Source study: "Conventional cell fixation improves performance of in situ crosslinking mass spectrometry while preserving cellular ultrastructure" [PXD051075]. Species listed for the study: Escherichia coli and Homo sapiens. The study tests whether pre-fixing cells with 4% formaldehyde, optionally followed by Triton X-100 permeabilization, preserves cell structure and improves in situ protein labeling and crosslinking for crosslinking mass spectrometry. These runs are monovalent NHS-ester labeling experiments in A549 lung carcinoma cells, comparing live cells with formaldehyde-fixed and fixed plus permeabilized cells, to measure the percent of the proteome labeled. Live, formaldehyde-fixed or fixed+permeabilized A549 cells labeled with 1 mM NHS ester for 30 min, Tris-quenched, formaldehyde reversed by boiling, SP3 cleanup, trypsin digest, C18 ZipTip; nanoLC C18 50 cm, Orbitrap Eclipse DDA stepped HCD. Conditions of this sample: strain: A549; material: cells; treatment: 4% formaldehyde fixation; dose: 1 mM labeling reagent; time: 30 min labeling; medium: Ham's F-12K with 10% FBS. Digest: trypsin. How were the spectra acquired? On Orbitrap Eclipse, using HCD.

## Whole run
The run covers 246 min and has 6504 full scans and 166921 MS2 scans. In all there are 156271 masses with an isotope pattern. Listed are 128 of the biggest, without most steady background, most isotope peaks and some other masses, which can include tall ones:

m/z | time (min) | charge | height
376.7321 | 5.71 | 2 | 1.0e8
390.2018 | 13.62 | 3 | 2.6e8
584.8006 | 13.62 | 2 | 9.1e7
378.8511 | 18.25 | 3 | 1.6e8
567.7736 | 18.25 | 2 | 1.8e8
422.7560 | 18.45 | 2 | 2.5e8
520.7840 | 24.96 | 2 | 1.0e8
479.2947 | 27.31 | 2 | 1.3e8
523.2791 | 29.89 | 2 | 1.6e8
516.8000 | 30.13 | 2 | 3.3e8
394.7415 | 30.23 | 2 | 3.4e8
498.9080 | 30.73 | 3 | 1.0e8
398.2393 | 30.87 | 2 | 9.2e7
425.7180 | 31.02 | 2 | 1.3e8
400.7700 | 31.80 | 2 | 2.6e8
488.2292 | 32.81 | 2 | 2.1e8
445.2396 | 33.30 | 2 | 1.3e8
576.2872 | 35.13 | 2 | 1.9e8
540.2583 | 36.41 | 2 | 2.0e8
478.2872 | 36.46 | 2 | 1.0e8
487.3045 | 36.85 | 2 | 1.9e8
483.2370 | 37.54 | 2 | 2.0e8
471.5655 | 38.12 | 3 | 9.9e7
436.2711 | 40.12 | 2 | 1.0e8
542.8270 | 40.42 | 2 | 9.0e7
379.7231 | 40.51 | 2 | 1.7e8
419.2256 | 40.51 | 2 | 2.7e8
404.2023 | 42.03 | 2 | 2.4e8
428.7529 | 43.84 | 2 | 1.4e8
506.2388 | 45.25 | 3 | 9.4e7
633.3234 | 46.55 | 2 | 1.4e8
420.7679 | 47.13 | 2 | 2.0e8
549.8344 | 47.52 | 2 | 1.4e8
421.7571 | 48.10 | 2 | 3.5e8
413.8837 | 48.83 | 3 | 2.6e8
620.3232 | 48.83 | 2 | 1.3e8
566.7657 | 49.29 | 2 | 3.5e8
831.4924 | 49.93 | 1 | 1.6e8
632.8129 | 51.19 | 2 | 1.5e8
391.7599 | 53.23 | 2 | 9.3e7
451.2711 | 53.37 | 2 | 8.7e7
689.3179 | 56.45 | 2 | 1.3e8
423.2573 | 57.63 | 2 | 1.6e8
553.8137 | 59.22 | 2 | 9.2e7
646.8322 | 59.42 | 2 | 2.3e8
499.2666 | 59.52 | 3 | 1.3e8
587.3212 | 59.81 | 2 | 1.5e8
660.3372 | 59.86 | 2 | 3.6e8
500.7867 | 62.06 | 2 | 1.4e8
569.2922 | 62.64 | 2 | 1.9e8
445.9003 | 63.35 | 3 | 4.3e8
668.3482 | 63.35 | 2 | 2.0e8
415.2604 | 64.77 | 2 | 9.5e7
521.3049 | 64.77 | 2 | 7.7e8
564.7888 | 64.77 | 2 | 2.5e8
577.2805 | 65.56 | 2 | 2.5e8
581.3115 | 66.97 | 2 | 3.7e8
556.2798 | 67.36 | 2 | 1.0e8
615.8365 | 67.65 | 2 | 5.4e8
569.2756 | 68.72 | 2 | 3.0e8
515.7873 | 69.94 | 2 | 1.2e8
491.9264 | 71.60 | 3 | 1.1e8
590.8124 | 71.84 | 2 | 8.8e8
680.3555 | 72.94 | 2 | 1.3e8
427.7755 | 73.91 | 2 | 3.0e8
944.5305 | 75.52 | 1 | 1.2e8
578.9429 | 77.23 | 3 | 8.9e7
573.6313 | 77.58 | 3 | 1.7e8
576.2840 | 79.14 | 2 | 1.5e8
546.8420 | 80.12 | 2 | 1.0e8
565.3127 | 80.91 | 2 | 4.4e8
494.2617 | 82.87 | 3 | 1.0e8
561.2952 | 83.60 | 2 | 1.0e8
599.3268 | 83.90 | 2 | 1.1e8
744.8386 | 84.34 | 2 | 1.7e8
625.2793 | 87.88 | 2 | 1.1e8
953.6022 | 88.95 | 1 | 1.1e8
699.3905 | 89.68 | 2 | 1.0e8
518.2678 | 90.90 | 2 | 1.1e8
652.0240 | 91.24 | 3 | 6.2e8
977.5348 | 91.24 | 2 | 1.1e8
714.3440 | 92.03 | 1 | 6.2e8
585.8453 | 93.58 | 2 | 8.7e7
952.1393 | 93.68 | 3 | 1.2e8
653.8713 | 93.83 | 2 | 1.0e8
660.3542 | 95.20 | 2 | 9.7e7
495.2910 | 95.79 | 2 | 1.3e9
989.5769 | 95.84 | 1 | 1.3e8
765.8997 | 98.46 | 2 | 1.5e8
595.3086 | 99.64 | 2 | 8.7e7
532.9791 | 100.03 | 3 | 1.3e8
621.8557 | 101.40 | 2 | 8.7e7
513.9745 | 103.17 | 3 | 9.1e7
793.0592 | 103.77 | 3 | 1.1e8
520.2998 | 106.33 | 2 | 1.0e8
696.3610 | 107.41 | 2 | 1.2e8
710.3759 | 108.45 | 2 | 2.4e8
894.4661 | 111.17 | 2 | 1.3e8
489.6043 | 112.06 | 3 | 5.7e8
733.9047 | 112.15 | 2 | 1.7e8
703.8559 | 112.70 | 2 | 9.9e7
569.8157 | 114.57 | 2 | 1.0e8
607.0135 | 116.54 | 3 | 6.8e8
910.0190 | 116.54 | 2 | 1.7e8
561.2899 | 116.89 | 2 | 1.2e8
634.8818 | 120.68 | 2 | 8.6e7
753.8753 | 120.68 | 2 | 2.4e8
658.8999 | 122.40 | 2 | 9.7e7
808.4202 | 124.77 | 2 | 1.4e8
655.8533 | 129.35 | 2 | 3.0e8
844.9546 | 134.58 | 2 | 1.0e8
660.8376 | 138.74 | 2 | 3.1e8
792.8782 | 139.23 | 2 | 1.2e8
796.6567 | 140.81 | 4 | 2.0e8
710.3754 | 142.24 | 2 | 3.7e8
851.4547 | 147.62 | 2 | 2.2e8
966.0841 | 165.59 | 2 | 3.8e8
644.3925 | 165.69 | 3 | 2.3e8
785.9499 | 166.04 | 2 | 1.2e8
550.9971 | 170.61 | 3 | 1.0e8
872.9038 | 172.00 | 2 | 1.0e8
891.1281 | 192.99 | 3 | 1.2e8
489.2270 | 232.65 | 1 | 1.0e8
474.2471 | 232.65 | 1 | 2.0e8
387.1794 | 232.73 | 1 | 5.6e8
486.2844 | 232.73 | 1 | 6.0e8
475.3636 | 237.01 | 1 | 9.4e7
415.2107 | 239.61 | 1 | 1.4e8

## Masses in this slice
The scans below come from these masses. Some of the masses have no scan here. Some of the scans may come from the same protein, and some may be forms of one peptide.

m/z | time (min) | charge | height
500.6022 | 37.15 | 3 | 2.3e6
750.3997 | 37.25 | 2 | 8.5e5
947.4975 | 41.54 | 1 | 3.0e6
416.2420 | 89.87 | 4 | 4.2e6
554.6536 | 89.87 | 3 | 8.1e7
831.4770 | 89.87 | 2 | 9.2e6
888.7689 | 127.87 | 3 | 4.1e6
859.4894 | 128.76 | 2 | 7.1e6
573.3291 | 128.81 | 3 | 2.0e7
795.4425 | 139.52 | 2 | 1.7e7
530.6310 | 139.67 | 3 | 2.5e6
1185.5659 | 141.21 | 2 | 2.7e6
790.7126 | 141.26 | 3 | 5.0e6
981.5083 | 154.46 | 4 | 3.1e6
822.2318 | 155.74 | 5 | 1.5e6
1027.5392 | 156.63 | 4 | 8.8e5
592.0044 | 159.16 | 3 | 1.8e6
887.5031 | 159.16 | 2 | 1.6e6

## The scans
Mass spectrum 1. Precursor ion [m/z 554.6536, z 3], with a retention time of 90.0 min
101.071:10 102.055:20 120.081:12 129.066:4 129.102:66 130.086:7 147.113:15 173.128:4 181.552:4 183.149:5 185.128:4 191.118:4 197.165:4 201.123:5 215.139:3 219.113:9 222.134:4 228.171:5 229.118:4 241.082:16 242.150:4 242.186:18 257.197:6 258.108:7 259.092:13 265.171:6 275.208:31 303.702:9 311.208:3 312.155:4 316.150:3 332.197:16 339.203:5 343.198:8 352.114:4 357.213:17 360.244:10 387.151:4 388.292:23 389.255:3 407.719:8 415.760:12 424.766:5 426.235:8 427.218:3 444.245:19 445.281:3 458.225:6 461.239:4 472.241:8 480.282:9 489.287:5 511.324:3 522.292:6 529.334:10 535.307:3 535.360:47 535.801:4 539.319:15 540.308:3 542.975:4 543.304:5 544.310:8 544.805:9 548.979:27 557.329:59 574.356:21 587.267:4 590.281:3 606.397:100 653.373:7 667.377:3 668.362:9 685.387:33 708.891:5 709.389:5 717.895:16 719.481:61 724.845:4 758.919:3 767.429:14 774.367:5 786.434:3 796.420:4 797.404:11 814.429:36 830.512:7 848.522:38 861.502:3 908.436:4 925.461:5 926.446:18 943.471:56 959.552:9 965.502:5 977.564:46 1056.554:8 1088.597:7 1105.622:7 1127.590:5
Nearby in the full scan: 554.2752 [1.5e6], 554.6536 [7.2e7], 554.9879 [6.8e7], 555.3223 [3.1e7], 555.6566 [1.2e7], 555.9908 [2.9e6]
Peak identities: {"y1": 147.113, "y2": 275.208, "y3": 388.292, "y4": 535.360, "y5": 606.397, "y5^2": 303.702, "y6": 719.481, "y6^2": 360.244, "y7": 848.522, "y7^2": 424.766, "y8": 977.564, "y8^2": 489.287, "y9": 1105.622, "y11^2": 653.373, "y12^2": 717.895, "y13^2": 767.429, "b2": 228.171, "b3": 357.213, "b4": 444.245, "b5": 557.329, "b6": 685.387, "b6^2": 343.198, "b7": 814.429, "b7^2": 407.719, "b8": 943.471, "b8^2": 472.241, "b9": 1056.554, "b10": 1127.590, "y1-H2O": 129.102, "y1-NH3": 130.086, "y2-H2O": 257.197, "y7-H2O": 830.512, "y7-H2O^2": 415.760, "y8-H2O": 959.552, "y8-H2O^2": 480.282, "y9-NH3": 1088.597, "y9-H2O^2": 544.310, "y9-NH3^2": 544.805, "y12-H2O^2": 708.891, "y13-NH3^2": 758.919, "b3-H2O": 339.203, "b4-H2O": 426.235, "b4-NH3": 427.218, "b5-H2O": 539.319, "b5-NH3": 540.308, "b6-H2O": 667.377, "b6-NH3": 668.362, "b7-H2O": 796.420, "b7-NH3": 797.404, "b8-H2O": 925.461, "b8-NH3": 926.446, "a5": 529.334, "a7": 786.434, "parent-NH3^3": 548.979, "int SL-CO": 173.128, "int IA": 185.128, "int AF-CO": 191.118, "int SL": 201.123, "int AF": 219.113, "int VE": 229.118, "int EE-H2O": 241.082, "int LQ": 242.150, "int LK": 242.186, "int QE": 258.108, "int EE": 259.092, "int VES": 316.150, "int IAF": 332.197, "int QEE": 387.151, "int FLK": 389.255, "int IAFL": 445.281, "int ESLQ": 458.225, "int EIAF": 461.239, "imm. Q": 101.071, "imm. E": 102.055, "imm. F": 120.081, "y12-H2O^2 iso1": 709.389}
Top candidate: KVESLQEEIAFLKK - high

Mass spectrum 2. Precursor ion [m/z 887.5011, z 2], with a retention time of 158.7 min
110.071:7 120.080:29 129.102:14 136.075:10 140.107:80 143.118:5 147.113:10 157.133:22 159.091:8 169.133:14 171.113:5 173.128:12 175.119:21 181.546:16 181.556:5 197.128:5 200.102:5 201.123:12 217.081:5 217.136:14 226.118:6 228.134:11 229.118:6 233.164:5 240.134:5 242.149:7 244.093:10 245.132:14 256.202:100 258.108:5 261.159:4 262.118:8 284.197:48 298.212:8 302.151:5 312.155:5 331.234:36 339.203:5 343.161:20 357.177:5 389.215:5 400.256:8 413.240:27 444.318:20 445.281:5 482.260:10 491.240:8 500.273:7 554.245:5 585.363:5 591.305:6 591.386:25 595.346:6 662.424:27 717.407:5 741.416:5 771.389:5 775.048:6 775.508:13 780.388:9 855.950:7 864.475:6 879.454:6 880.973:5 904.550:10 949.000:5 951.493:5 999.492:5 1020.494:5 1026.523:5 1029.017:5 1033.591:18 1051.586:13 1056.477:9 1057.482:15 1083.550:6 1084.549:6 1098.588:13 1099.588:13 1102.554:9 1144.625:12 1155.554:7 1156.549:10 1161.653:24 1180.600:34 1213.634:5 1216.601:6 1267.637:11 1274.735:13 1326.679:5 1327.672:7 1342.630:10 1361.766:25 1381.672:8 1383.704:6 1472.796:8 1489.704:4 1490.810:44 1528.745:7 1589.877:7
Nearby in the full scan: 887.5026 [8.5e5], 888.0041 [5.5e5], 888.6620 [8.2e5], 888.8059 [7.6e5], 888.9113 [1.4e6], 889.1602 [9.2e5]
Peak identities: {"y1": 147.113, "y2": 331.234, "y3": 444.318, "y4": 591.386, "y5": 662.424, "y6": 775.508, "y7": 904.550, "y8": 1033.591, "y9": 1161.653, "y10": 1274.735, "y11": 1361.766, "y12": 1490.810, "y13": 1589.877, "b2": 284.197, "b3": 413.240, "b4": 500.273, "b6": 741.416, "b8": 999.492, "y1-H2O": 129.102, "y9-NH3": 1144.625, "y12-H2O": 1472.796, "b4-H2O": 482.260, "b5-H2O": 595.346, "a1": 157.133, "a2": 256.202, "int SL-CO": 173.128, "int SL": 201.123, "int ES": 217.081, "int VE": 229.118, "int FL-CO": 233.164, "int LQ": 242.149, "int QE": 258.108, "int FL": 261.159, "int LK(+56.03)": 298.212, "int FLK(+56.03)": 445.281, "imm. F": 120.080}
Top candidate: K(+56.03)VESLQEEIAFLK(+56.03)K - fairly high

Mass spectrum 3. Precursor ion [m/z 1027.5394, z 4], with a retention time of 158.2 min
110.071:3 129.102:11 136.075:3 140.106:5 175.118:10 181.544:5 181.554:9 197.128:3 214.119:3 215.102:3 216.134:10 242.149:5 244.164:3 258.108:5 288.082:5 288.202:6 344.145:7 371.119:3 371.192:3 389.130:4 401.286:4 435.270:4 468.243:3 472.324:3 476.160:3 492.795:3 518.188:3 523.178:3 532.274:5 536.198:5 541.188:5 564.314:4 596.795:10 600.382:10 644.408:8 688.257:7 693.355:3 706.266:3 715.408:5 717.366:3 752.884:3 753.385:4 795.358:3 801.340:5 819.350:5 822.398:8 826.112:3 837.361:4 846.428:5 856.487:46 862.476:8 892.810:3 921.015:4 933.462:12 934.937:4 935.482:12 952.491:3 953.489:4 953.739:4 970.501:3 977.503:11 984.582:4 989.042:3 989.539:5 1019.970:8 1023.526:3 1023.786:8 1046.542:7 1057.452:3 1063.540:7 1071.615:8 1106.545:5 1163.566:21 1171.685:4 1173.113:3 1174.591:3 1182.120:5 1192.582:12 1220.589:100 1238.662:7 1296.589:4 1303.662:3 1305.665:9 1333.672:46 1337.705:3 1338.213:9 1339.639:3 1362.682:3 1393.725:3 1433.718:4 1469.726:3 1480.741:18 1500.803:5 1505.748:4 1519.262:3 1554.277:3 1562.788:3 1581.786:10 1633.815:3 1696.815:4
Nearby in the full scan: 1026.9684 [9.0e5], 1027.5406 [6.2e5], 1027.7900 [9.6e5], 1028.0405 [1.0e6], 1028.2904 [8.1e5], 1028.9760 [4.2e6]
Peak identities: {"y1": 175.118, "y2": 288.202, "y6": 644.408, "y8": 856.487, "y9": 984.582, "y9^2": 492.795, "y10": 1071.615, "y18^2": 989.042, "y24^2": 1337.705, "b3": 435.270, "b4": 564.314, "b5": 693.355, "b6": 822.398, "b7": 935.482, "b7^2": 468.243, "b8": 1063.540, "b8^2": 532.274, "b9": 1192.582, "b9^2": 596.795, "b10": 1305.665, "b11": 1433.718, "b11^2": 717.366, "b12^2": 752.884, "y21-NH3^2": 1173.113, "int EIQ": 371.192, "imm. H": 110.071, "b12^2 iso1": 753.385, "y18^2 iso1": 989.539, "y24^2 iso1": 1338.213}
Top candidate: K(+56.03)LHEEEIQELQAQIQEQHVQIDVDVSKPDLTAALR - fairly high

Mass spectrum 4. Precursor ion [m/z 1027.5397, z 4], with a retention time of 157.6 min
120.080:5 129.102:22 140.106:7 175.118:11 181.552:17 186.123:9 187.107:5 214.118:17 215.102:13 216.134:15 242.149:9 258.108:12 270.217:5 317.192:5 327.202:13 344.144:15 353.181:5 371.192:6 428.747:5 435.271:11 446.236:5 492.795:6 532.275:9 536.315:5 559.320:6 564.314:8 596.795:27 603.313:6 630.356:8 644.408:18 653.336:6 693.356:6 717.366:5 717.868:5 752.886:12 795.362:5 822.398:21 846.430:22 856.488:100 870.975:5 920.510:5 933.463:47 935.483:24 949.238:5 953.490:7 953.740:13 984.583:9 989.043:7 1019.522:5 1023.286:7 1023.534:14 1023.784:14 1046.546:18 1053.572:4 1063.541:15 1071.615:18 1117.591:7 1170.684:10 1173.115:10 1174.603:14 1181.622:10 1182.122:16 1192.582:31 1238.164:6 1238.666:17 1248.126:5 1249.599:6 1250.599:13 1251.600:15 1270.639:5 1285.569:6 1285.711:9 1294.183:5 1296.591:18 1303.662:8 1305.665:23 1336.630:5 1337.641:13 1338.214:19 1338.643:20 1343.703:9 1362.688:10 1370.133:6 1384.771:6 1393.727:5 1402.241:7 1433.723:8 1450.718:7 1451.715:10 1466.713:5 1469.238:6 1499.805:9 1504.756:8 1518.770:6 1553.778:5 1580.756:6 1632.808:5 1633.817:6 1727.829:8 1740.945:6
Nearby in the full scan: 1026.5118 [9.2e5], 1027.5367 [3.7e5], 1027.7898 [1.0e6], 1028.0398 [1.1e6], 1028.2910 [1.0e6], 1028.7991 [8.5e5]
Same precursor as scan 3. The peaks in common include that scan's b12^2, y1, y6, y8, y9, y9^2, y10 and y18^2.
Peak identities: {"y1": 175.118, "y6": 644.408, "y8": 856.488, "y8^2": 428.747, "y9": 984.583, "y9^2": 492.795, "y10": 1071.615, "y10^2": 536.315, "y11": 1170.684, "y12": 1285.711, "y13": 1384.771, "y14": 1499.805, "y16": 1740.945, "y16^2": 870.975, "y17^2": 920.510, "y18^2": 989.043, "y20^2": 1117.591, "y21^2": 1181.622, "y22^2": 1238.164, "y33^3": 1270.639, "b3": 435.271, "b4": 564.314, "b5": 693.356, "b6": 822.398, "b7": 935.483, "b8": 1063.541, "b8^2": 532.275, "b9": 1192.582, "b9^2": 596.795, "b10": 1305.665, "b10^2": 653.336, "b11": 1433.723, "b11^2": 717.366, "b12": 1504.756, "b12^2": 752.886, "b13": 1632.808, "b20^2": 1248.126, "b24^2": 1469.238, "b25^2": 1518.770, "y21-NH3^2": 1173.115, "b26-NH3^2": 1553.778, "a2": 270.217, "parent-NH3^4": 1023.286, "int VS": 187.107, "int DV": 215.102, "int SK": 216.134, "int IQ": 242.149, "int QE": 258.108, "int EIQ-H2O": 353.181, "int EIQ": 371.192, "b11^2 iso1": 717.868, "parent-NH3^4 iso1": 1023.534, "parent-NH3^4 iso2": 1023.784, "y21^2 iso1": 1182.122, "y22^2 iso1": 1238.666, "b13 iso1": 1633.817}
Top candidate: K(+56.03)LHEEEIQELQAQIQEQHVQIDVDVSKPDLTAALR - low; (+56.03)-KLHEEEIQELQAQIQEQHVQIDVDVSKPDLTAALR - very low

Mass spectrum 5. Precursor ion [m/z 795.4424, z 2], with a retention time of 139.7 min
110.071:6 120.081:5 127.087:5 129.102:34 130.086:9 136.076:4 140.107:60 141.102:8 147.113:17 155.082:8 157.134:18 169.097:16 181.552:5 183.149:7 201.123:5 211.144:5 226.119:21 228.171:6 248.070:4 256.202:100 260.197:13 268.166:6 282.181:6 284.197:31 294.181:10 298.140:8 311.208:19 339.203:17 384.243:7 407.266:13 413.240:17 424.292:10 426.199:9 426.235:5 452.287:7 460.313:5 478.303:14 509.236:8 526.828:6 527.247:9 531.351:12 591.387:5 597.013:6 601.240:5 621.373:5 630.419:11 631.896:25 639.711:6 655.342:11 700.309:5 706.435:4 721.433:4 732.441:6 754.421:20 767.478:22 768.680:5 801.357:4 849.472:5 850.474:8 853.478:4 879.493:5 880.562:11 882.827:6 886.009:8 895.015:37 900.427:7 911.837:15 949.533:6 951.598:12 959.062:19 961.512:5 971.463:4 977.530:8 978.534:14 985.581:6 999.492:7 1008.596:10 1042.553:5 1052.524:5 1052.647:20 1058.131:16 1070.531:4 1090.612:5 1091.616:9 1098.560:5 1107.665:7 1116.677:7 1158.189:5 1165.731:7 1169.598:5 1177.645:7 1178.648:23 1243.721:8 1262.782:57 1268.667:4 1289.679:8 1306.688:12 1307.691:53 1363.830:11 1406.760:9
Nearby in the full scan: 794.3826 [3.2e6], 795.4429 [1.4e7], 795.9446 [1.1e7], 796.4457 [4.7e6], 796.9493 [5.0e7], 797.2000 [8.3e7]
Against scan 2, the neutral mass is about 184.12 Da lighter. Shared peaks include that scan's b2, b3, b8 and y1. Moved by the same mass: scan 2's y3 to 260.197 (y2 here), y4 to 407.266 (y3 here), y5 to 478.303 (y4 here), y6 to 591.387 (y5 here), y8 to 849.472 (y7 here).
Peak identities: {"y1": 147.113, "y2": 260.197, "y3": 407.266, "y4": 478.303, "y5": 591.387, "y7": 849.472, "y8": 977.530, "y9": 1090.612, "y10": 1177.645, "y11": 1306.688, "b2": 284.197, "b3": 413.240, "b8": 999.492, "y1-H2O": 129.102, "y1-NH3": 130.086, "a1": 157.134, "a2": 256.202, "imm. F": 120.081}
Top candidate: K(+56.03)VESLQEEIAFLK - fairly high

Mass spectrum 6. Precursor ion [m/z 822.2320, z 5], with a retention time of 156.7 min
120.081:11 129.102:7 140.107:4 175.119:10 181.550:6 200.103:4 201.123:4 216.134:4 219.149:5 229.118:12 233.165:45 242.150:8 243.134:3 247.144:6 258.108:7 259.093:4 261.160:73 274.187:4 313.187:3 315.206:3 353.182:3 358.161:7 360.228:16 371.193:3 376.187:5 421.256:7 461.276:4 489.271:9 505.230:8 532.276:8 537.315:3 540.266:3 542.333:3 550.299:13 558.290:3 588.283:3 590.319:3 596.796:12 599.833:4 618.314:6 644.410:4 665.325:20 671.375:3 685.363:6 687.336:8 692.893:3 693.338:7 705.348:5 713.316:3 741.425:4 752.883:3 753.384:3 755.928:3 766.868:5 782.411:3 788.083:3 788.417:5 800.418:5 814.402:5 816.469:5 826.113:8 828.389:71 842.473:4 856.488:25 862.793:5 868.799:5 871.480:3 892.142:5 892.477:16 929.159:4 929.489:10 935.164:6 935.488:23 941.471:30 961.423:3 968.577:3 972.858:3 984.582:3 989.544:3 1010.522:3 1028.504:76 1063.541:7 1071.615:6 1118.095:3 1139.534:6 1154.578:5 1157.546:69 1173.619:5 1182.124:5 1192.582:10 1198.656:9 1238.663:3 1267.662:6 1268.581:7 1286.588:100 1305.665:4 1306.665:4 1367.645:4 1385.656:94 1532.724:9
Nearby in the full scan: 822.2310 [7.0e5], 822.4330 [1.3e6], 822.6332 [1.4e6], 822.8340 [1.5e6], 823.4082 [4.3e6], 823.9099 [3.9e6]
Peak identities: {"y1": 175.119, "y6": 644.410, "y8": 856.488, "y9": 984.582, "y10": 1071.615, "y13^2": 692.893, "y21^3": 788.083, "y24^3": 892.142, "b7": 935.488, "b8": 1063.541, "b8^2": 532.276, "b9": 1192.582, "b9^2": 596.796, "b10": 1305.665, "b12^2": 752.883, "y7-H2O": 741.425, "b9-NH3^2": 588.283, "b12^2 iso1": 753.384, "y21^3 iso1": 788.417, "b10 iso1": 1306.665}
Top candidate: K(+56.03)LHEEEIQELQAQIQEQHVQIDVDVSKPDLTAALR - low

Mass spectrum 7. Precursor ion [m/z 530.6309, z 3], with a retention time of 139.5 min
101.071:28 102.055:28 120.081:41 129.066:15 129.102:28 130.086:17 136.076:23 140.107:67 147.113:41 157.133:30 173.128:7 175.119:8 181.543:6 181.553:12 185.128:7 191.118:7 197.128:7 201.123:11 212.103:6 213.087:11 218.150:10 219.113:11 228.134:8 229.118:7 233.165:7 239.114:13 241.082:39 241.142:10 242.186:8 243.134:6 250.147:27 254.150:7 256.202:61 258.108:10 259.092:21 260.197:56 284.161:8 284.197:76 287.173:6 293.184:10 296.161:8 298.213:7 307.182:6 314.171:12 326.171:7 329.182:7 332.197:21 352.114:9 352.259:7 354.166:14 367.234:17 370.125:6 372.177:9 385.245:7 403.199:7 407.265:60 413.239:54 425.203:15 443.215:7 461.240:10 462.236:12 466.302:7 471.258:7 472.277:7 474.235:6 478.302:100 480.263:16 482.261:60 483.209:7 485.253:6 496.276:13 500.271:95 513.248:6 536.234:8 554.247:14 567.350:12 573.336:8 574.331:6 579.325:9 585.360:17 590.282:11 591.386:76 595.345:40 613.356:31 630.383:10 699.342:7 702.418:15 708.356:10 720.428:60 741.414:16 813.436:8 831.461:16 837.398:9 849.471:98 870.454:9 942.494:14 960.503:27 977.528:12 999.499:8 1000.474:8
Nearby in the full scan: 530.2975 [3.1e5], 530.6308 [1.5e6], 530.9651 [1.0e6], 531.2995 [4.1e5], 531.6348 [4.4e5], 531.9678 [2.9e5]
Same neutral mass as scan 5, at another charge and at about the same time. A modification may sit on another residue here, which would move the fragments between the two sites. Shared peaks include scan 5's b8, y1, y2, y3, y4, y5, y7 and y8.
Peak identities: {"y1": 147.113, "y2": 260.197, "y3": 407.265, "y4": 478.302, "y5": 591.386, "y6": 720.428, "y7": 849.471, "y8": 977.528, "b1": 185.128, "b2": 284.197, "b3": 413.239, "b4": 500.271, "b5": 613.356, "b5^2": 307.182, "b6": 741.414, "b7": 870.454, "b8": 999.499, "y1-H2O": 129.102, "y1-NH3": 130.086, "y2-H2O": 242.186, "y6-H2O": 702.418, "y7-H2O": 831.461, "y8-NH3": 960.503, "y8-H2O^2": 480.263, "b4-H2O": 482.261, "b5-H2O": 595.345, "a1": 157.133, "a2": 256.202, "a3": 385.245, "a4": 472.277, "a5": 585.360, "int SL-CO": 173.128, "int AF-CO": 191.118, "int SL": 201.123, "int AF": 219.113, "int VE": 229.118, "int EE-H2O": 241.082, "int EI": 243.134, "int QE": 258.108, "int EE": 259.092, "int EIA-H2O": 296.161, "int EIA": 314.171, "int SLQ": 329.182, "int IAF": 332.197, "int EEI-H2O": 354.166, "int EEI": 372.177, "int EEIA": 443.215, "int EIAF": 461.240, "imm. Q": 101.071, "imm. E": 102.055, "imm. F": 120.081}
Top candidate: (+56.03)-KVESLQEEIAFLK - medium; K(+56.03)VESLQEEIAFLK - very low

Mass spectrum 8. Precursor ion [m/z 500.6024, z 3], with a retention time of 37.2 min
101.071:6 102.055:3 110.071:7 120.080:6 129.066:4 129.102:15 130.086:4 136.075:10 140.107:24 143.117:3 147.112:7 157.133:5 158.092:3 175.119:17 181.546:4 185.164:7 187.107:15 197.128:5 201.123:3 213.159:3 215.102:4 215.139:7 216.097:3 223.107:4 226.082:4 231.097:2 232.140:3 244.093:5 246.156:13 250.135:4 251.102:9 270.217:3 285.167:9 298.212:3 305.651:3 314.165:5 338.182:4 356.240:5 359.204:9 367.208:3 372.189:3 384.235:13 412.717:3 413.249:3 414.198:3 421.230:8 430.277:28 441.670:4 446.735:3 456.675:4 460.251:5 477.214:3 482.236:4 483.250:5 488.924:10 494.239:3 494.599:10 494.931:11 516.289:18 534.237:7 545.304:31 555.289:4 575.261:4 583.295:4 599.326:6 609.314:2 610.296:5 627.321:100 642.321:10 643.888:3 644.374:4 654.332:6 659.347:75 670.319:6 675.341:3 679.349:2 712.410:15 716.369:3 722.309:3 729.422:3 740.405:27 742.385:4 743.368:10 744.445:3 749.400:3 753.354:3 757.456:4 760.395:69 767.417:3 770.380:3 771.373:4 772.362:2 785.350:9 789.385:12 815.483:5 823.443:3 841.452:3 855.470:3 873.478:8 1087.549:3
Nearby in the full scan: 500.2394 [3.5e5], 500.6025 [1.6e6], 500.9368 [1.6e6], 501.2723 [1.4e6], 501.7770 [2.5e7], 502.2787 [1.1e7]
Peak identities: {"y1": 175.119, "y2": 246.156, "y3": 430.277, "y4": 545.304, "y5": 659.347, "y6": 760.395, "y7": 873.478, "b2": 285.167, "b3": 384.235, "b4^2": 250.135, "b5": 627.321, "b5^2": 314.165, "b6": 740.405, "b7": 841.452, "b7^2": 421.230, "y1-NH3": 158.092, "y3-NH3": 413.249, "y5-NH3": 642.321, "y6-H2O": 742.385, "y6-NH3": 743.368, "y6-NH3^2": 372.189, "y7-H2O": 855.470, "b3-NH3": 367.208, "b4-NH3": 482.236, "b5-H2O": 609.314, "b5-NH3": 610.296, "b5-NH3^2": 305.651, "b7-H2O": 823.443, "b7-NH3^2": 412.717, "b11-H2O^2": 654.332, "a3": 356.240, "a5": 599.326, "a6": 712.410, "parent-H2O^3": 494.599, "parent-NH3^3": 494.931, "int VD-CO": 187.107, "int LT-H2O": 197.128, "int VD": 215.102, "int LT": 215.139, "int TN": 216.097, "int DQ": 244.093, "int NDK(+56.03)": 414.198, "imm. Q": 101.071}
Top candidate: RQVDQLTNDK(+56.03)AR - fairly high

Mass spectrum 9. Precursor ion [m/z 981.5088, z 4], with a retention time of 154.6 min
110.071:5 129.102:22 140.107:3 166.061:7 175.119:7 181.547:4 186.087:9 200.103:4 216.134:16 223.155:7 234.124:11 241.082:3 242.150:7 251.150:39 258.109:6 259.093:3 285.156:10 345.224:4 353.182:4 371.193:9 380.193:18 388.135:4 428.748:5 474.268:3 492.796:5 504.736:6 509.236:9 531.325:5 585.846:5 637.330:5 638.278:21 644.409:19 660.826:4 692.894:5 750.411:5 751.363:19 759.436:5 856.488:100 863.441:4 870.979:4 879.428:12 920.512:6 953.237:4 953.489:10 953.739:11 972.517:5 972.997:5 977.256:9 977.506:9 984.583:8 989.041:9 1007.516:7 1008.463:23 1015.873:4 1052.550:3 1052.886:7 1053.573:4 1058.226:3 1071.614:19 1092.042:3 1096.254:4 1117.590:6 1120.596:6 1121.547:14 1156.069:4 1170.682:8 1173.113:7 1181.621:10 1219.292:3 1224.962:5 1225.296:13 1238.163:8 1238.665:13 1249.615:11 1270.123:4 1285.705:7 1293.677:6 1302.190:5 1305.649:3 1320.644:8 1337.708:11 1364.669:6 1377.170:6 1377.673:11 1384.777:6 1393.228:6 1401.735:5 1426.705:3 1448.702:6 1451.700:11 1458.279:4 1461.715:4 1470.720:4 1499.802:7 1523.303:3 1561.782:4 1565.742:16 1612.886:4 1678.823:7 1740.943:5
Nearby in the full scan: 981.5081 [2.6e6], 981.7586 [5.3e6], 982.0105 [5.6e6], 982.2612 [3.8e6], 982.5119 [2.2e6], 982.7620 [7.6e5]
Relative to scan 3, the neutral mass is about 184.12 Da lighter. Shared peaks include that scan's y1, y6, y8, y9, y9^2, y10, y18^2 and y24^2. Moved by the same mass: that scan's b3 to 251.150 (b2 here), b4 to 380.193 (b3 here), b5 to 509.236 (b4 here), b6 to 638.278 (b5 here), b7 to 751.363 (b6 here).
Peak identities: {"y1": 175.119, "y5": 531.325, "y6": 644.409, "y7": 759.436, "y8": 856.488, "y8^2": 428.748, "y9": 984.583, "y9^2": 492.796, "y10": 1071.614, "y11": 1170.682, "y11^2": 585.846, "y12": 1285.705, "y13": 1384.777, "y13^2": 692.894, "y14": 1499.802, "y14^2": 750.411, "y15": 1612.886, "y16": 1740.943, "y16^2": 870.979, "y17^2": 920.512, "y18^2": 989.041, "y20^2": 1117.590, "y21^2": 1181.621, "y22^2": 1238.163, "y23^2": 1302.190, "y24^2": 1337.708, "y25^2": 1401.735, "y26^2": 1458.279, "y26^3": 972.517, "y28^3": 1058.226, "y32^3": 1224.962, "y33^4": 953.237, "b2": 251.150, "b3": 380.193, "b4": 509.236, "b5": 638.278, "b6": 751.363, "b7": 879.428, "b8": 1008.463, "b8^2": 504.736, "b9": 1121.547, "b10": 1249.615, "b11": 1320.644, "b11^2": 660.826, "b12": 1448.702, "b13": 1561.782, "b18^2": 1092.042, "b19^2": 1156.069, "b21^2": 1270.123, "b23^2": 1377.170, "b24^2": 1426.705, "y21-NH3^2": 1173.113, "y23-NH3^2": 1293.677, "y25-NH3^2": 1393.228, "b25-NH3^2": 1461.715, "a2": 223.155, "parent-NH3^4": 977.256, "int QA": 200.103, "int SK": 216.134, "int EE-H2O": 241.082, "int IQ": 242.150, "int QE": 258.109, "int EE": 259.093, "int EIQ-H2O": 353.182, "int EIQ": 371.193, "int EEE": 388.135, "imm. H": 110.071, "y33^4 iso1": 953.489, "y33^4 iso2": 953.739, "parent-NH3^4 iso1": 977.506, "y32^3 iso1": 1225.296, "y22^2 iso1": 1238.665, "b23^2 iso1": 1377.673}
Top candidate: LHEEEIQELQAQIQEQHVQIDVDVSKPDLTAALR - high

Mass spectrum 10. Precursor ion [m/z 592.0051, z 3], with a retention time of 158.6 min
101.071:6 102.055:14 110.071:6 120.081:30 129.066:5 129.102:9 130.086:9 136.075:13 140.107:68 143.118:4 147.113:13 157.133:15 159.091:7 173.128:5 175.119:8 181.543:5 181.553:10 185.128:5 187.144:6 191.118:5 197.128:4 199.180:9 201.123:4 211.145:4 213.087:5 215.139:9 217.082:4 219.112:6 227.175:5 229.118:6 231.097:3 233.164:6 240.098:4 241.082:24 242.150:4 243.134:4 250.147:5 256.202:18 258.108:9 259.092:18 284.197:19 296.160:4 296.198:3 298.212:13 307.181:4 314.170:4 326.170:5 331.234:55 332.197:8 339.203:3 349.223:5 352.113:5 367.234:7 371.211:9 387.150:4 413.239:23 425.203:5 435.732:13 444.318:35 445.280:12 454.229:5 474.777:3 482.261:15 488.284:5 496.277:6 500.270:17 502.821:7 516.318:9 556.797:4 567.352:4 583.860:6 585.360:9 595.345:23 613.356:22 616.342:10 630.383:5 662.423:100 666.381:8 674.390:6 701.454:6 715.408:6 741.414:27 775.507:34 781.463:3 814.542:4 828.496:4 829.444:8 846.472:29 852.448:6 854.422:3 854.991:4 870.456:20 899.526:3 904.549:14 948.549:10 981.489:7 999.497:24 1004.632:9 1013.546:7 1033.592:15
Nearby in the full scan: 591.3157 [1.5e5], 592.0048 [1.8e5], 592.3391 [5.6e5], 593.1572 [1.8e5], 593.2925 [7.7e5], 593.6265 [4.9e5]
Same neutral mass as scan 2, at another charge and at about the same time. A modification may sit on another residue here, which would move the fragments between the two sites. Shared peaks include scan 2's b8, y1, y2, y3, y5, y6, y7 and y8.
Peak identities: {"y1": 147.113, "y2": 331.234, "y3": 444.318, "y4^2": 296.198, "y5": 662.423, "y6": 775.507, "y7": 904.549, "y8": 1033.592, "b1": 185.128, "b2": 284.197, "b3": 413.239, "b4": 500.270, "b5": 613.356, "b5^2": 307.181, "b6": 741.414, "b6^2": 371.211, "b7": 870.456, "b7^2": 435.732, "b8": 999.497, "b9^2": 556.797, "y1-H2O": 129.102, "y1-NH3": 130.086, "b4-H2O": 482.261, "b5-H2O": 595.345, "b7-H2O": 852.448, "b8-H2O": 981.489, "a1": 157.133, "a2": 256.202, "a5": 585.360, "int SL-CO": 173.128, "int AF-CO": 191.118, "int SL": 201.123, "int EI-CO": 215.139, "int ES": 217.082, "int AF": 219.112, "int VE": 229.118, "int EE-CO": 231.097, "int QE-H2O": 240.098, "int EE-H2O": 241.082, "int LQ": 242.150, "int EI": 243.134, "int QE": 258.108, "int EE": 259.092, "int EIA-H2O": 296.160, "int LK(+56.03)": 298.212, "int EIA": 314.170, "int IAF": 332.197, "int QEE": 387.150, "int FLK(+56.03)": 445.280, "int AFLK(+56.03)": 516.318, "imm. Q": 101.071, "imm. E": 102.055, "imm. F": 120.081}
Top candidate: (+56.03)-KVESLQEEIAFLK(+56.03)K - fairly high

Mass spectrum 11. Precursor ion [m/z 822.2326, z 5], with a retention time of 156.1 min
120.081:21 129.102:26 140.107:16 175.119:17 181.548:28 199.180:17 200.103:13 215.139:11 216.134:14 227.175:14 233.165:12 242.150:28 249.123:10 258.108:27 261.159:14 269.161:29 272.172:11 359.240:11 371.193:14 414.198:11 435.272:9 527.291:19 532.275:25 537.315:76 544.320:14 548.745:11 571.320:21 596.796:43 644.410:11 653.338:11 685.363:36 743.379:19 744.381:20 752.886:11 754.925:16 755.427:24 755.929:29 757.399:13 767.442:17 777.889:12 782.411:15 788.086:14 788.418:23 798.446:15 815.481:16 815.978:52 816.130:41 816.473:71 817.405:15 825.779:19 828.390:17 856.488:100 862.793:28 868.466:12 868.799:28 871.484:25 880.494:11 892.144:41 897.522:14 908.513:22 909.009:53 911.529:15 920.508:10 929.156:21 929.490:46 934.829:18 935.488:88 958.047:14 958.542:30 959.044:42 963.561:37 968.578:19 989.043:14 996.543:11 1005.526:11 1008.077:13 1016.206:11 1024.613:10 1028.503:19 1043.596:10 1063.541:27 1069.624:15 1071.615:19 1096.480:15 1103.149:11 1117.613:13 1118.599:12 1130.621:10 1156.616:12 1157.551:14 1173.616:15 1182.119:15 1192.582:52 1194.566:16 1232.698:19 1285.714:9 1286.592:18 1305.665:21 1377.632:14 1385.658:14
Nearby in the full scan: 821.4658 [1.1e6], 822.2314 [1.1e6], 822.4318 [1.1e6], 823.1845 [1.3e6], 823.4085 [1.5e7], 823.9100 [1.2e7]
The same neutral mass as scan 3, in a different charge state, but 2 min earlier. Shared peaks include scan 3's b9^2, b10, b12^2, y1, y6, y8, y10 and y18^2.
Peak identities: {"y1": 175.119, "y3": 359.240, "y6": 644.410, "y8": 856.488, "y10": 1071.615, "y12": 1285.714, "y17^2": 920.508, "y18^2": 989.043, "y21^3": 788.086, "y22^3": 825.779, "y23^3": 868.466, "y24^3": 892.144, "y25^3": 934.829, "b3": 435.272, "b7": 935.488, "b8": 1063.541, "b8^2": 532.275, "b9": 1192.582, "b9^2": 596.796, "b10": 1305.665, "b10^2": 653.338, "b12^2": 752.886, "int EIQ": 371.193, "y21^3 iso1": 788.418, "y23^3 iso1": 868.799}
Top candidate: K(+56.03)LHEEEIQELQAQIQEQHVQIDVDVSKPDLTAALR - medium

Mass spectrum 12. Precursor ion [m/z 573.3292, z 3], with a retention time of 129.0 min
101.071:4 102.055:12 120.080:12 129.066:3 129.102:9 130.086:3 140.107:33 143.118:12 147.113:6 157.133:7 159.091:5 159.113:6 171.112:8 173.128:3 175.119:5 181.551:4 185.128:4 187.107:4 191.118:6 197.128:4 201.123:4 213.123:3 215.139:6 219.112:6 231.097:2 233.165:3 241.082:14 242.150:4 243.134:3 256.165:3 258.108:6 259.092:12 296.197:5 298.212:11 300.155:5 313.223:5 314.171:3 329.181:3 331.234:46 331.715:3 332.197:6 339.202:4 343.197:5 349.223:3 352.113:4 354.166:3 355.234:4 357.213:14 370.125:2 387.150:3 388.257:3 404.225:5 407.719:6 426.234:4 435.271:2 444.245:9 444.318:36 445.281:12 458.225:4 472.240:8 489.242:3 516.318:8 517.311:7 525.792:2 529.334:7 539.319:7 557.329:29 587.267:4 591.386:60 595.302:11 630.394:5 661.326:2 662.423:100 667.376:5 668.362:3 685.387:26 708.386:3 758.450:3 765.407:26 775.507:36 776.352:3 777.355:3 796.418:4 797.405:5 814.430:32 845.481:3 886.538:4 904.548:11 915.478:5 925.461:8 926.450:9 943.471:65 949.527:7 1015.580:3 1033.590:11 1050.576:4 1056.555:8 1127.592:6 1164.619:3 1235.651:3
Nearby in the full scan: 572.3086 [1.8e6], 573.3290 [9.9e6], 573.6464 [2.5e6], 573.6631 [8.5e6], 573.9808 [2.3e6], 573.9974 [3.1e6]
Relative to scan 2, the neutral mass is about 56.02 Da lighter. The peaks in common include scan 2's y1, y2, y3, y4, y5, y6, y7 and y8. Shifted by that mass: scan 2's b3 to 357.213, b4 to 444.245, b6 to 685.387, b8 to 943.471.
Peak identities: {"y1": 147.113, "y2": 331.234, "y3": 444.318, "y4": 591.386, "y4^2": 296.197, "y5": 662.423, "y5^2": 331.715, "y6": 775.507, "y6^2": 388.257, "y7": 904.548, "y8": 1033.590, "b3": 357.213, "b4": 444.245, "b5": 557.329, "b6": 685.387, "b6^2": 343.197, "b7": 814.430, "b7^2": 407.719, "b8": 943.471, "b8^2": 472.240, "b9": 1056.555, "b10": 1127.592, "y1-H2O": 129.102, "y1-NH3": 130.086, "y2-H2O": 313.223, "y7-H2O": 886.538, "y8-H2O": 1015.580, "b3-H2O": 339.202, "b4-H2O": 426.234, "b5-H2O": 539.319, "b6-H2O": 667.376, "b6-NH3": 668.362, "b7-H2O": 796.418, "b7-NH3": 797.405, "b8-H2O": 925.461, "b8-NH3": 926.450, "a5": 529.334, "a8": 915.478, "int IA-CO": 157.133, "int SL-CO": 173.128, "int IA": 185.128, "int AF-CO": 191.118, "int SL": 201.123, "int EI-CO": 215.139, "int AF": 219.112, "int EE-CO": 231.097, "int EE-H2O": 241.082, "int LQ": 242.150, "int EI": 243.134, "int QE": 258.108, "int EE": 259.092, "int LK(+56.03)": 298.212, "int EIA": 314.171, "int SLQ": 329.181, "int IAF": 332.197, "int QEE": 387.150, "int FLK(+56.03)": 445.281, "int ESLQ": 458.225, "int AFLK(+56.03)": 516.318, "imm. Q": 101.071, "imm. E": 102.055, "imm. F": 120.080}
Top candidate: KVESLQEEIAFLK(+56.03)K - fairly high

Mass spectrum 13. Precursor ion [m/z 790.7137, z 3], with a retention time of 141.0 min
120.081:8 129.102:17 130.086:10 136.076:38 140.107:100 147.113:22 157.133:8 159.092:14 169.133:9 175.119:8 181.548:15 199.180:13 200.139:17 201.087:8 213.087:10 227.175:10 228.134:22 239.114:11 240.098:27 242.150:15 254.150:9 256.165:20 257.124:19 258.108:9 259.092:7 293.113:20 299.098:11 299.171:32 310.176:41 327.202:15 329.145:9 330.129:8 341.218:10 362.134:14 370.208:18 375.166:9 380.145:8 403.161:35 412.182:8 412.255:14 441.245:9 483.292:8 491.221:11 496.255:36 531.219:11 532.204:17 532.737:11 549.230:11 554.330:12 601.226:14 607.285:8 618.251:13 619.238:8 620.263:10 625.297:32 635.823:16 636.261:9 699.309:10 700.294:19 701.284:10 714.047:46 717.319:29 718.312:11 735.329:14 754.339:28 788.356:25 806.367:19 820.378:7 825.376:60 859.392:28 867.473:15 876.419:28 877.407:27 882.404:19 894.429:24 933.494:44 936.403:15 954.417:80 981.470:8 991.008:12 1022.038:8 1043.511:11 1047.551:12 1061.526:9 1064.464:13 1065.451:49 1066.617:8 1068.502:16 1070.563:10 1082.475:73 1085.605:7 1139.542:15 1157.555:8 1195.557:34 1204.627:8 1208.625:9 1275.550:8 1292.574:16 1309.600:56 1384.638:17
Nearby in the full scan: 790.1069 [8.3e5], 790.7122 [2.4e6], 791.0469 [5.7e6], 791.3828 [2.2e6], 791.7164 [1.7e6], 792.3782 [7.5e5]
Peak identities: {"y1": 147.113, "y2": 310.176, "y3": 496.255, "y4": 625.297, "y5": 754.339, "y6": 825.376, "y7": 954.417, "y8": 1082.475, "y9": 1195.557, "y10": 1309.600, "b2": 257.124, "b4": 549.230, "b5": 636.261, "b6": 735.329, "b7": 806.367, "b8": 877.407, "b9": 1061.526, "y1-H2O": 129.102, "y1-NH3": 130.086, "y4-H2O": 607.285, "y7-H2O": 936.403, "y8-H2O": 1064.464, "y8-NH3": 1065.451, "y8-H2O^2": 532.737, "y10-NH3": 1292.574, "b2-H2O": 239.114, "b2-NH3": 240.098, "b3-NH3": 403.161, "b4-H2O": 531.219, "b4-NH3": 532.204, "b5-H2O": 618.251, "b5-NH3": 619.238, "b6-H2O": 717.319, "b7-H2O": 788.356, "b8-H2O": 859.392, "b9-H2O": 1043.511, "b10-H2O": 1157.555, "b11-H2O^2": 635.823, "int NL-CO": 200.139, "int EA": 201.087, "int NL": 228.134, "int LQ": 242.150, "int AK(+56.03)": 256.165, "int QE": 258.108, "int EE": 259.092, "int YE": 293.113, "int K(+56.03)N": 299.171, "int AAK(+56.03)": 327.202, "int QEA": 329.145, "int EAE": 330.129, "int YES-H2O": 362.134, "int AK(+56.03)N": 370.208, "int YES": 380.145, "int K(+56.03)NL": 412.255, "int AAK(+56.03)N": 441.245, "int AK(+56.03)NL": 483.292, "imm. Y": 136.076, "imm. W": 159.092}
Top candidate: QQYESVAAK(+56.03)NLQEAEEWYK - fairly high

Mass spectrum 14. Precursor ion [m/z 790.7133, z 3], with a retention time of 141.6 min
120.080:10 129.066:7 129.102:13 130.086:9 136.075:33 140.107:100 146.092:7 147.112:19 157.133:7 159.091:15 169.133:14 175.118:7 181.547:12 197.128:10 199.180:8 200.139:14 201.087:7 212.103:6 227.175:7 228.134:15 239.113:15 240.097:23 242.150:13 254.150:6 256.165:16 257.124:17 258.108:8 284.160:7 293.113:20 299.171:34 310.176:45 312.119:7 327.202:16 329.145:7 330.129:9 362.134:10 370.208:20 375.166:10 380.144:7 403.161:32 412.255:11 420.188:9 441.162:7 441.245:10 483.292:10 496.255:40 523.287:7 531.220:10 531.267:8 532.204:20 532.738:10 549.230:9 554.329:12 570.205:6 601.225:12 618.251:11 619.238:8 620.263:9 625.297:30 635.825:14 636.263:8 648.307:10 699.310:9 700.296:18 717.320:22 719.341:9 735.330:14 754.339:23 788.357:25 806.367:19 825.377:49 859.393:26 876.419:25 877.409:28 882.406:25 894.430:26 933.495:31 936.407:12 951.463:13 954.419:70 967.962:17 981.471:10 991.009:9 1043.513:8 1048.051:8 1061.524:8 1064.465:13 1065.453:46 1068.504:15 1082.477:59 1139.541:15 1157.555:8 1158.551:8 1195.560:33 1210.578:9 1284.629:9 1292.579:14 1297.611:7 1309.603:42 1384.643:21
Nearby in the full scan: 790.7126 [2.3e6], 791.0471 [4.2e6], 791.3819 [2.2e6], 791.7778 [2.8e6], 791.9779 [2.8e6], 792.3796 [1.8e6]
Same precursor as scan 13. The peaks in common include that scan's y3, y4, y5, y6, y7, y8, y9 and y10.
Peak identities: {"y1": 147.112, "y2": 310.176, "y3": 496.255, "y4": 625.297, "y5": 754.339, "y6": 825.377, "y7": 954.419, "y8": 1082.477, "y9": 1195.560, "y10": 1309.603, "b2": 257.124, "b3": 420.188, "b4": 549.230, "b5": 636.263, "b6": 735.330, "b7": 806.367, "b8": 877.409, "b9": 1061.524, "b9^2": 531.267, "y1-H2O": 129.102, "y1-NH3": 130.086, "y7-H2O": 936.407, "y8-H2O": 1064.465, "y8-NH3": 1065.453, "y8-H2O^2": 532.738, "y10-NH3": 1292.579, "b2-H2O": 239.113, "b2-NH3": 240.097, "b3-NH3": 403.161, "b4-H2O": 531.220, "b4-NH3": 532.204, "b5-H2O": 618.251, "b5-NH3": 619.238, "b6-H2O": 717.320, "b7-H2O": 788.357, "b8-H2O": 859.393, "b9-H2O": 1043.513, "b10-H2O": 1157.555, "b10-NH3": 1158.551, "b11-H2O^2": 635.825, "int NL-CO": 200.139, "int EA": 201.087, "int NL": 228.134, "int LQ": 242.150, "int AK(+56.03)": 256.165, "int QE": 258.108, "int YE": 293.113, "int K(+56.03)N": 299.171, "int EAE-H2O": 312.119, "int AAK(+56.03)": 327.202, "int QEA": 329.145, "int EAE": 330.129, "int YES-H2O": 362.134, "int AK(+56.03)N": 370.208, "int YES": 380.144, "int K(+56.03)NL": 412.255, "int AAK(+56.03)N": 441.245, "int AK(+56.03)NL": 483.292, "imm. Y": 136.075, "imm. W": 159.091}
Top candidate: QQYESVAAK(+56.03)NLQEAEEWYK - fairly high

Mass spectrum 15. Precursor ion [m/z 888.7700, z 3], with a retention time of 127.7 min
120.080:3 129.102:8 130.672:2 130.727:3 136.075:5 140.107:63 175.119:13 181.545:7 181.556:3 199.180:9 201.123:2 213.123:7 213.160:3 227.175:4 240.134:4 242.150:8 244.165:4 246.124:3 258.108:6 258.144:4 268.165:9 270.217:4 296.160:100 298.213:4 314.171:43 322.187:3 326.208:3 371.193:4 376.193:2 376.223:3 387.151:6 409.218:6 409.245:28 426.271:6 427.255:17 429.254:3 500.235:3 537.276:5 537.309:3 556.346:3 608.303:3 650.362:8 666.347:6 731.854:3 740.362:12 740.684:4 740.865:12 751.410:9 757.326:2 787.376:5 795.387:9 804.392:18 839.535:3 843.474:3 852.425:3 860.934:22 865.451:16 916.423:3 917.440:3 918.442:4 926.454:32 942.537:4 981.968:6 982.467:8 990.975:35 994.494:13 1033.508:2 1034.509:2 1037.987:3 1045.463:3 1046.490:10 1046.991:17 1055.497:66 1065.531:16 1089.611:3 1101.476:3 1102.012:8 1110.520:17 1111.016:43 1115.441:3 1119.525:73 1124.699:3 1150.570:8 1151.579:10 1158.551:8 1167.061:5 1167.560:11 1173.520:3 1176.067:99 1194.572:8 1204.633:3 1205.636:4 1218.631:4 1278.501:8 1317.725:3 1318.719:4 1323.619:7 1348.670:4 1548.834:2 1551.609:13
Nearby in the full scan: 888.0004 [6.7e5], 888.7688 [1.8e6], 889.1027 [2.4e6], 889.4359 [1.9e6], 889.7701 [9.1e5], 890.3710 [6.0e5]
Peak identities: {"y1": 175.119, "y2": 322.187, "y3": 409.218, "y4": 537.276, "y5": 650.362, "y6": 751.410, "y7": 865.451, "y8": 994.494, "y9": 1065.531, "y10": 1194.572, "y11": 1323.619, "y12^2": 740.362, "y13^2": 804.392, "y14^2": 860.934, "y15^2": 926.454, "y16^2": 990.975, "y17^2": 1055.497, "y18^2": 1119.525, "y19^2": 1176.067, "b2": 314.171, "b3": 427.255, "y12-NH3^2": 731.854, "y14-NH3^2": 852.425, "y15-H2O^2": 917.440, "y16-H2O^2": 981.968, "y16-NH3^2": 982.467, "y17-H2O^2": 1046.490, "y17-NH3^2": 1046.991, "y18-H2O^2": 1110.520, "y18-NH3^2": 1111.016, "y19-H2O^2": 1167.061, "b2-H2O": 296.160, "b3-H2O": 409.245, "b4-H2O": 537.309, "b5-H2O": 666.347, "b6-H2O": 795.387, "b9-H2O": 1167.560, "int LQ": 242.150, "int QE": 258.108, "int K(+56.03)L-CO": 270.217, "int K(+56.03)L": 298.213, "int LQE": 371.193, "int QEE": 387.151, "int K(+56.03)LQ": 426.271, "int LQEE": 500.235, "imm. F": 120.080, "y12^2 iso1": 740.865}
Top candidate: EK(+56.03)LQEEMLQREEAENTLQSFR - fairly high

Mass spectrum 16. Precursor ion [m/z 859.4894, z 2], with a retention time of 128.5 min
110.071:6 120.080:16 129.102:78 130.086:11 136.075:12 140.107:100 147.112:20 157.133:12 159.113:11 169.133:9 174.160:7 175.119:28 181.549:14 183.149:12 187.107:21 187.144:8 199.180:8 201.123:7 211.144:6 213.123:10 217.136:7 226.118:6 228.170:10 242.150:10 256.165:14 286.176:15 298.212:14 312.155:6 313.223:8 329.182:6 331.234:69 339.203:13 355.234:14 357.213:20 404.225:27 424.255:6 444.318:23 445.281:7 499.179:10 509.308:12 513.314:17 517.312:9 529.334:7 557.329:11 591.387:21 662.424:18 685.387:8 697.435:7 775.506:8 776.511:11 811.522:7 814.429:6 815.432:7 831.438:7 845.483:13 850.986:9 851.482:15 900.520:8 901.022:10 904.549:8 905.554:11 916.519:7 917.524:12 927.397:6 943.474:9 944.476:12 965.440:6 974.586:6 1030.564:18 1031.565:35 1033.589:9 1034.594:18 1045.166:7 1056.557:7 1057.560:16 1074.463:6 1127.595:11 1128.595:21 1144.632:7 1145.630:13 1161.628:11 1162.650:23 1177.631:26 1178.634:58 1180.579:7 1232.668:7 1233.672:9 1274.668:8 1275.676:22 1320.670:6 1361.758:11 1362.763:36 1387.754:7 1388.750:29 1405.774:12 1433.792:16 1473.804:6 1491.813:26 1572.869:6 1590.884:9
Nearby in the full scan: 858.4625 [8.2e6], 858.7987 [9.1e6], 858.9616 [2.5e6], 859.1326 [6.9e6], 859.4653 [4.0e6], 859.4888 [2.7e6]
The same neutral mass as scan 12, at another charge and at about the same time. Shared peaks include that scan's y1, y2, y3, y4, y5, y6, y7 and y8.
Peak identities: {"y1": 147.112, "y2": 331.234, "y3": 444.318, "y4": 591.387, "y5": 662.424, "y6": 775.506, "y7": 904.549, "y8": 1033.589, "y11": 1361.758, "b2": 228.170, "b3": 357.213, "b5": 557.329, "b6": 685.387, "b7": 814.429, "b8": 943.474, "b9": 1056.557, "b10": 1127.595, "b11": 1274.668, "b12": 1387.754, "y1-H2O": 129.102, "y1-NH3": 130.086, "y2-H2O": 313.223, "y9-NH3": 1144.632, "b2-NH3": 211.144, "b3-H2O": 339.203, "a5": 529.334, "int SLQ": 329.182, "int FLK(+56.03)": 445.281, "imm. F": 120.080}
Top candidate: KVESLQEEIAFLK(+56.03)K - fairly high

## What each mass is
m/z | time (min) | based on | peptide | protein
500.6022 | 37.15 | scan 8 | RQVDQLTNDK(+56.03)AR | VIM
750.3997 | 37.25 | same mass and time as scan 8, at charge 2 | RQVDQLTNDK(+56.03)AR | VIM
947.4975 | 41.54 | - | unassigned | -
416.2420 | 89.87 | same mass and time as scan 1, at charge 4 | KVESLQEEIAFLKK | VIM
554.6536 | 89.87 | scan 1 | KVESLQEEIAFLKK | VIM
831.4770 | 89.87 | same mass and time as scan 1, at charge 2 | KVESLQEEIAFLKK | VIM
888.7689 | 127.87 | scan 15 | EK(+56.03)LQEEMLQREEAENTLQSFR | VIM
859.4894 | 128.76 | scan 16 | KVESLQEEIAFLK(+56.03)K | VIM
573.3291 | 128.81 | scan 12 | KVESLQEEIAFLK(+56.03)K | VIM
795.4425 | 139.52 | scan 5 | K(+56.03)VESLQEEIAFLK | VIM
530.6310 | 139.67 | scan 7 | (+56.03)-KVESLQEEIAFLK (site uncertain) | VIM
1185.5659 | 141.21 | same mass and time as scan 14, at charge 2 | QQYESVAAK(+56.03)NLQEAEEWYK | VIM
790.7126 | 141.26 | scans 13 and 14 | QQYESVAAK(+56.03)NLQEAEEWYK | VIM
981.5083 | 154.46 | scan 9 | LHEEEIQELQAQIQEQHVQIDVDVSKPDLTAALR | VIM
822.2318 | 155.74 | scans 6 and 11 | K(+56.03)LHEEEIQELQAQIQEQHVQIDVDVSKPDLTAALR (uncertain) | VIM, if the peptide is right
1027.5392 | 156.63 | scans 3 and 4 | K(+56.03)LHEEEIQELQAQIQEQHVQIDVDVSKPDLTAALR | VIM
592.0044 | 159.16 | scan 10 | (+56.03)-KVESLQEEIAFLK(+56.03)K | VIM
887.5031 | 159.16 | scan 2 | K(+56.03)VESLQEEIAFLK(+56.03)K | VIM

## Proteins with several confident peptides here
- Scans 1, 2, 3, 5, 7, 8, 9, 10, 12, 13, 14, 15 and 16: 7 peptides of Vimentin (VIM, P08670). These scans cover residues 159-170, 187-207, 223-270 and 274-292 of its 466 residues. Scans 4, 6 and 11 may belong here too.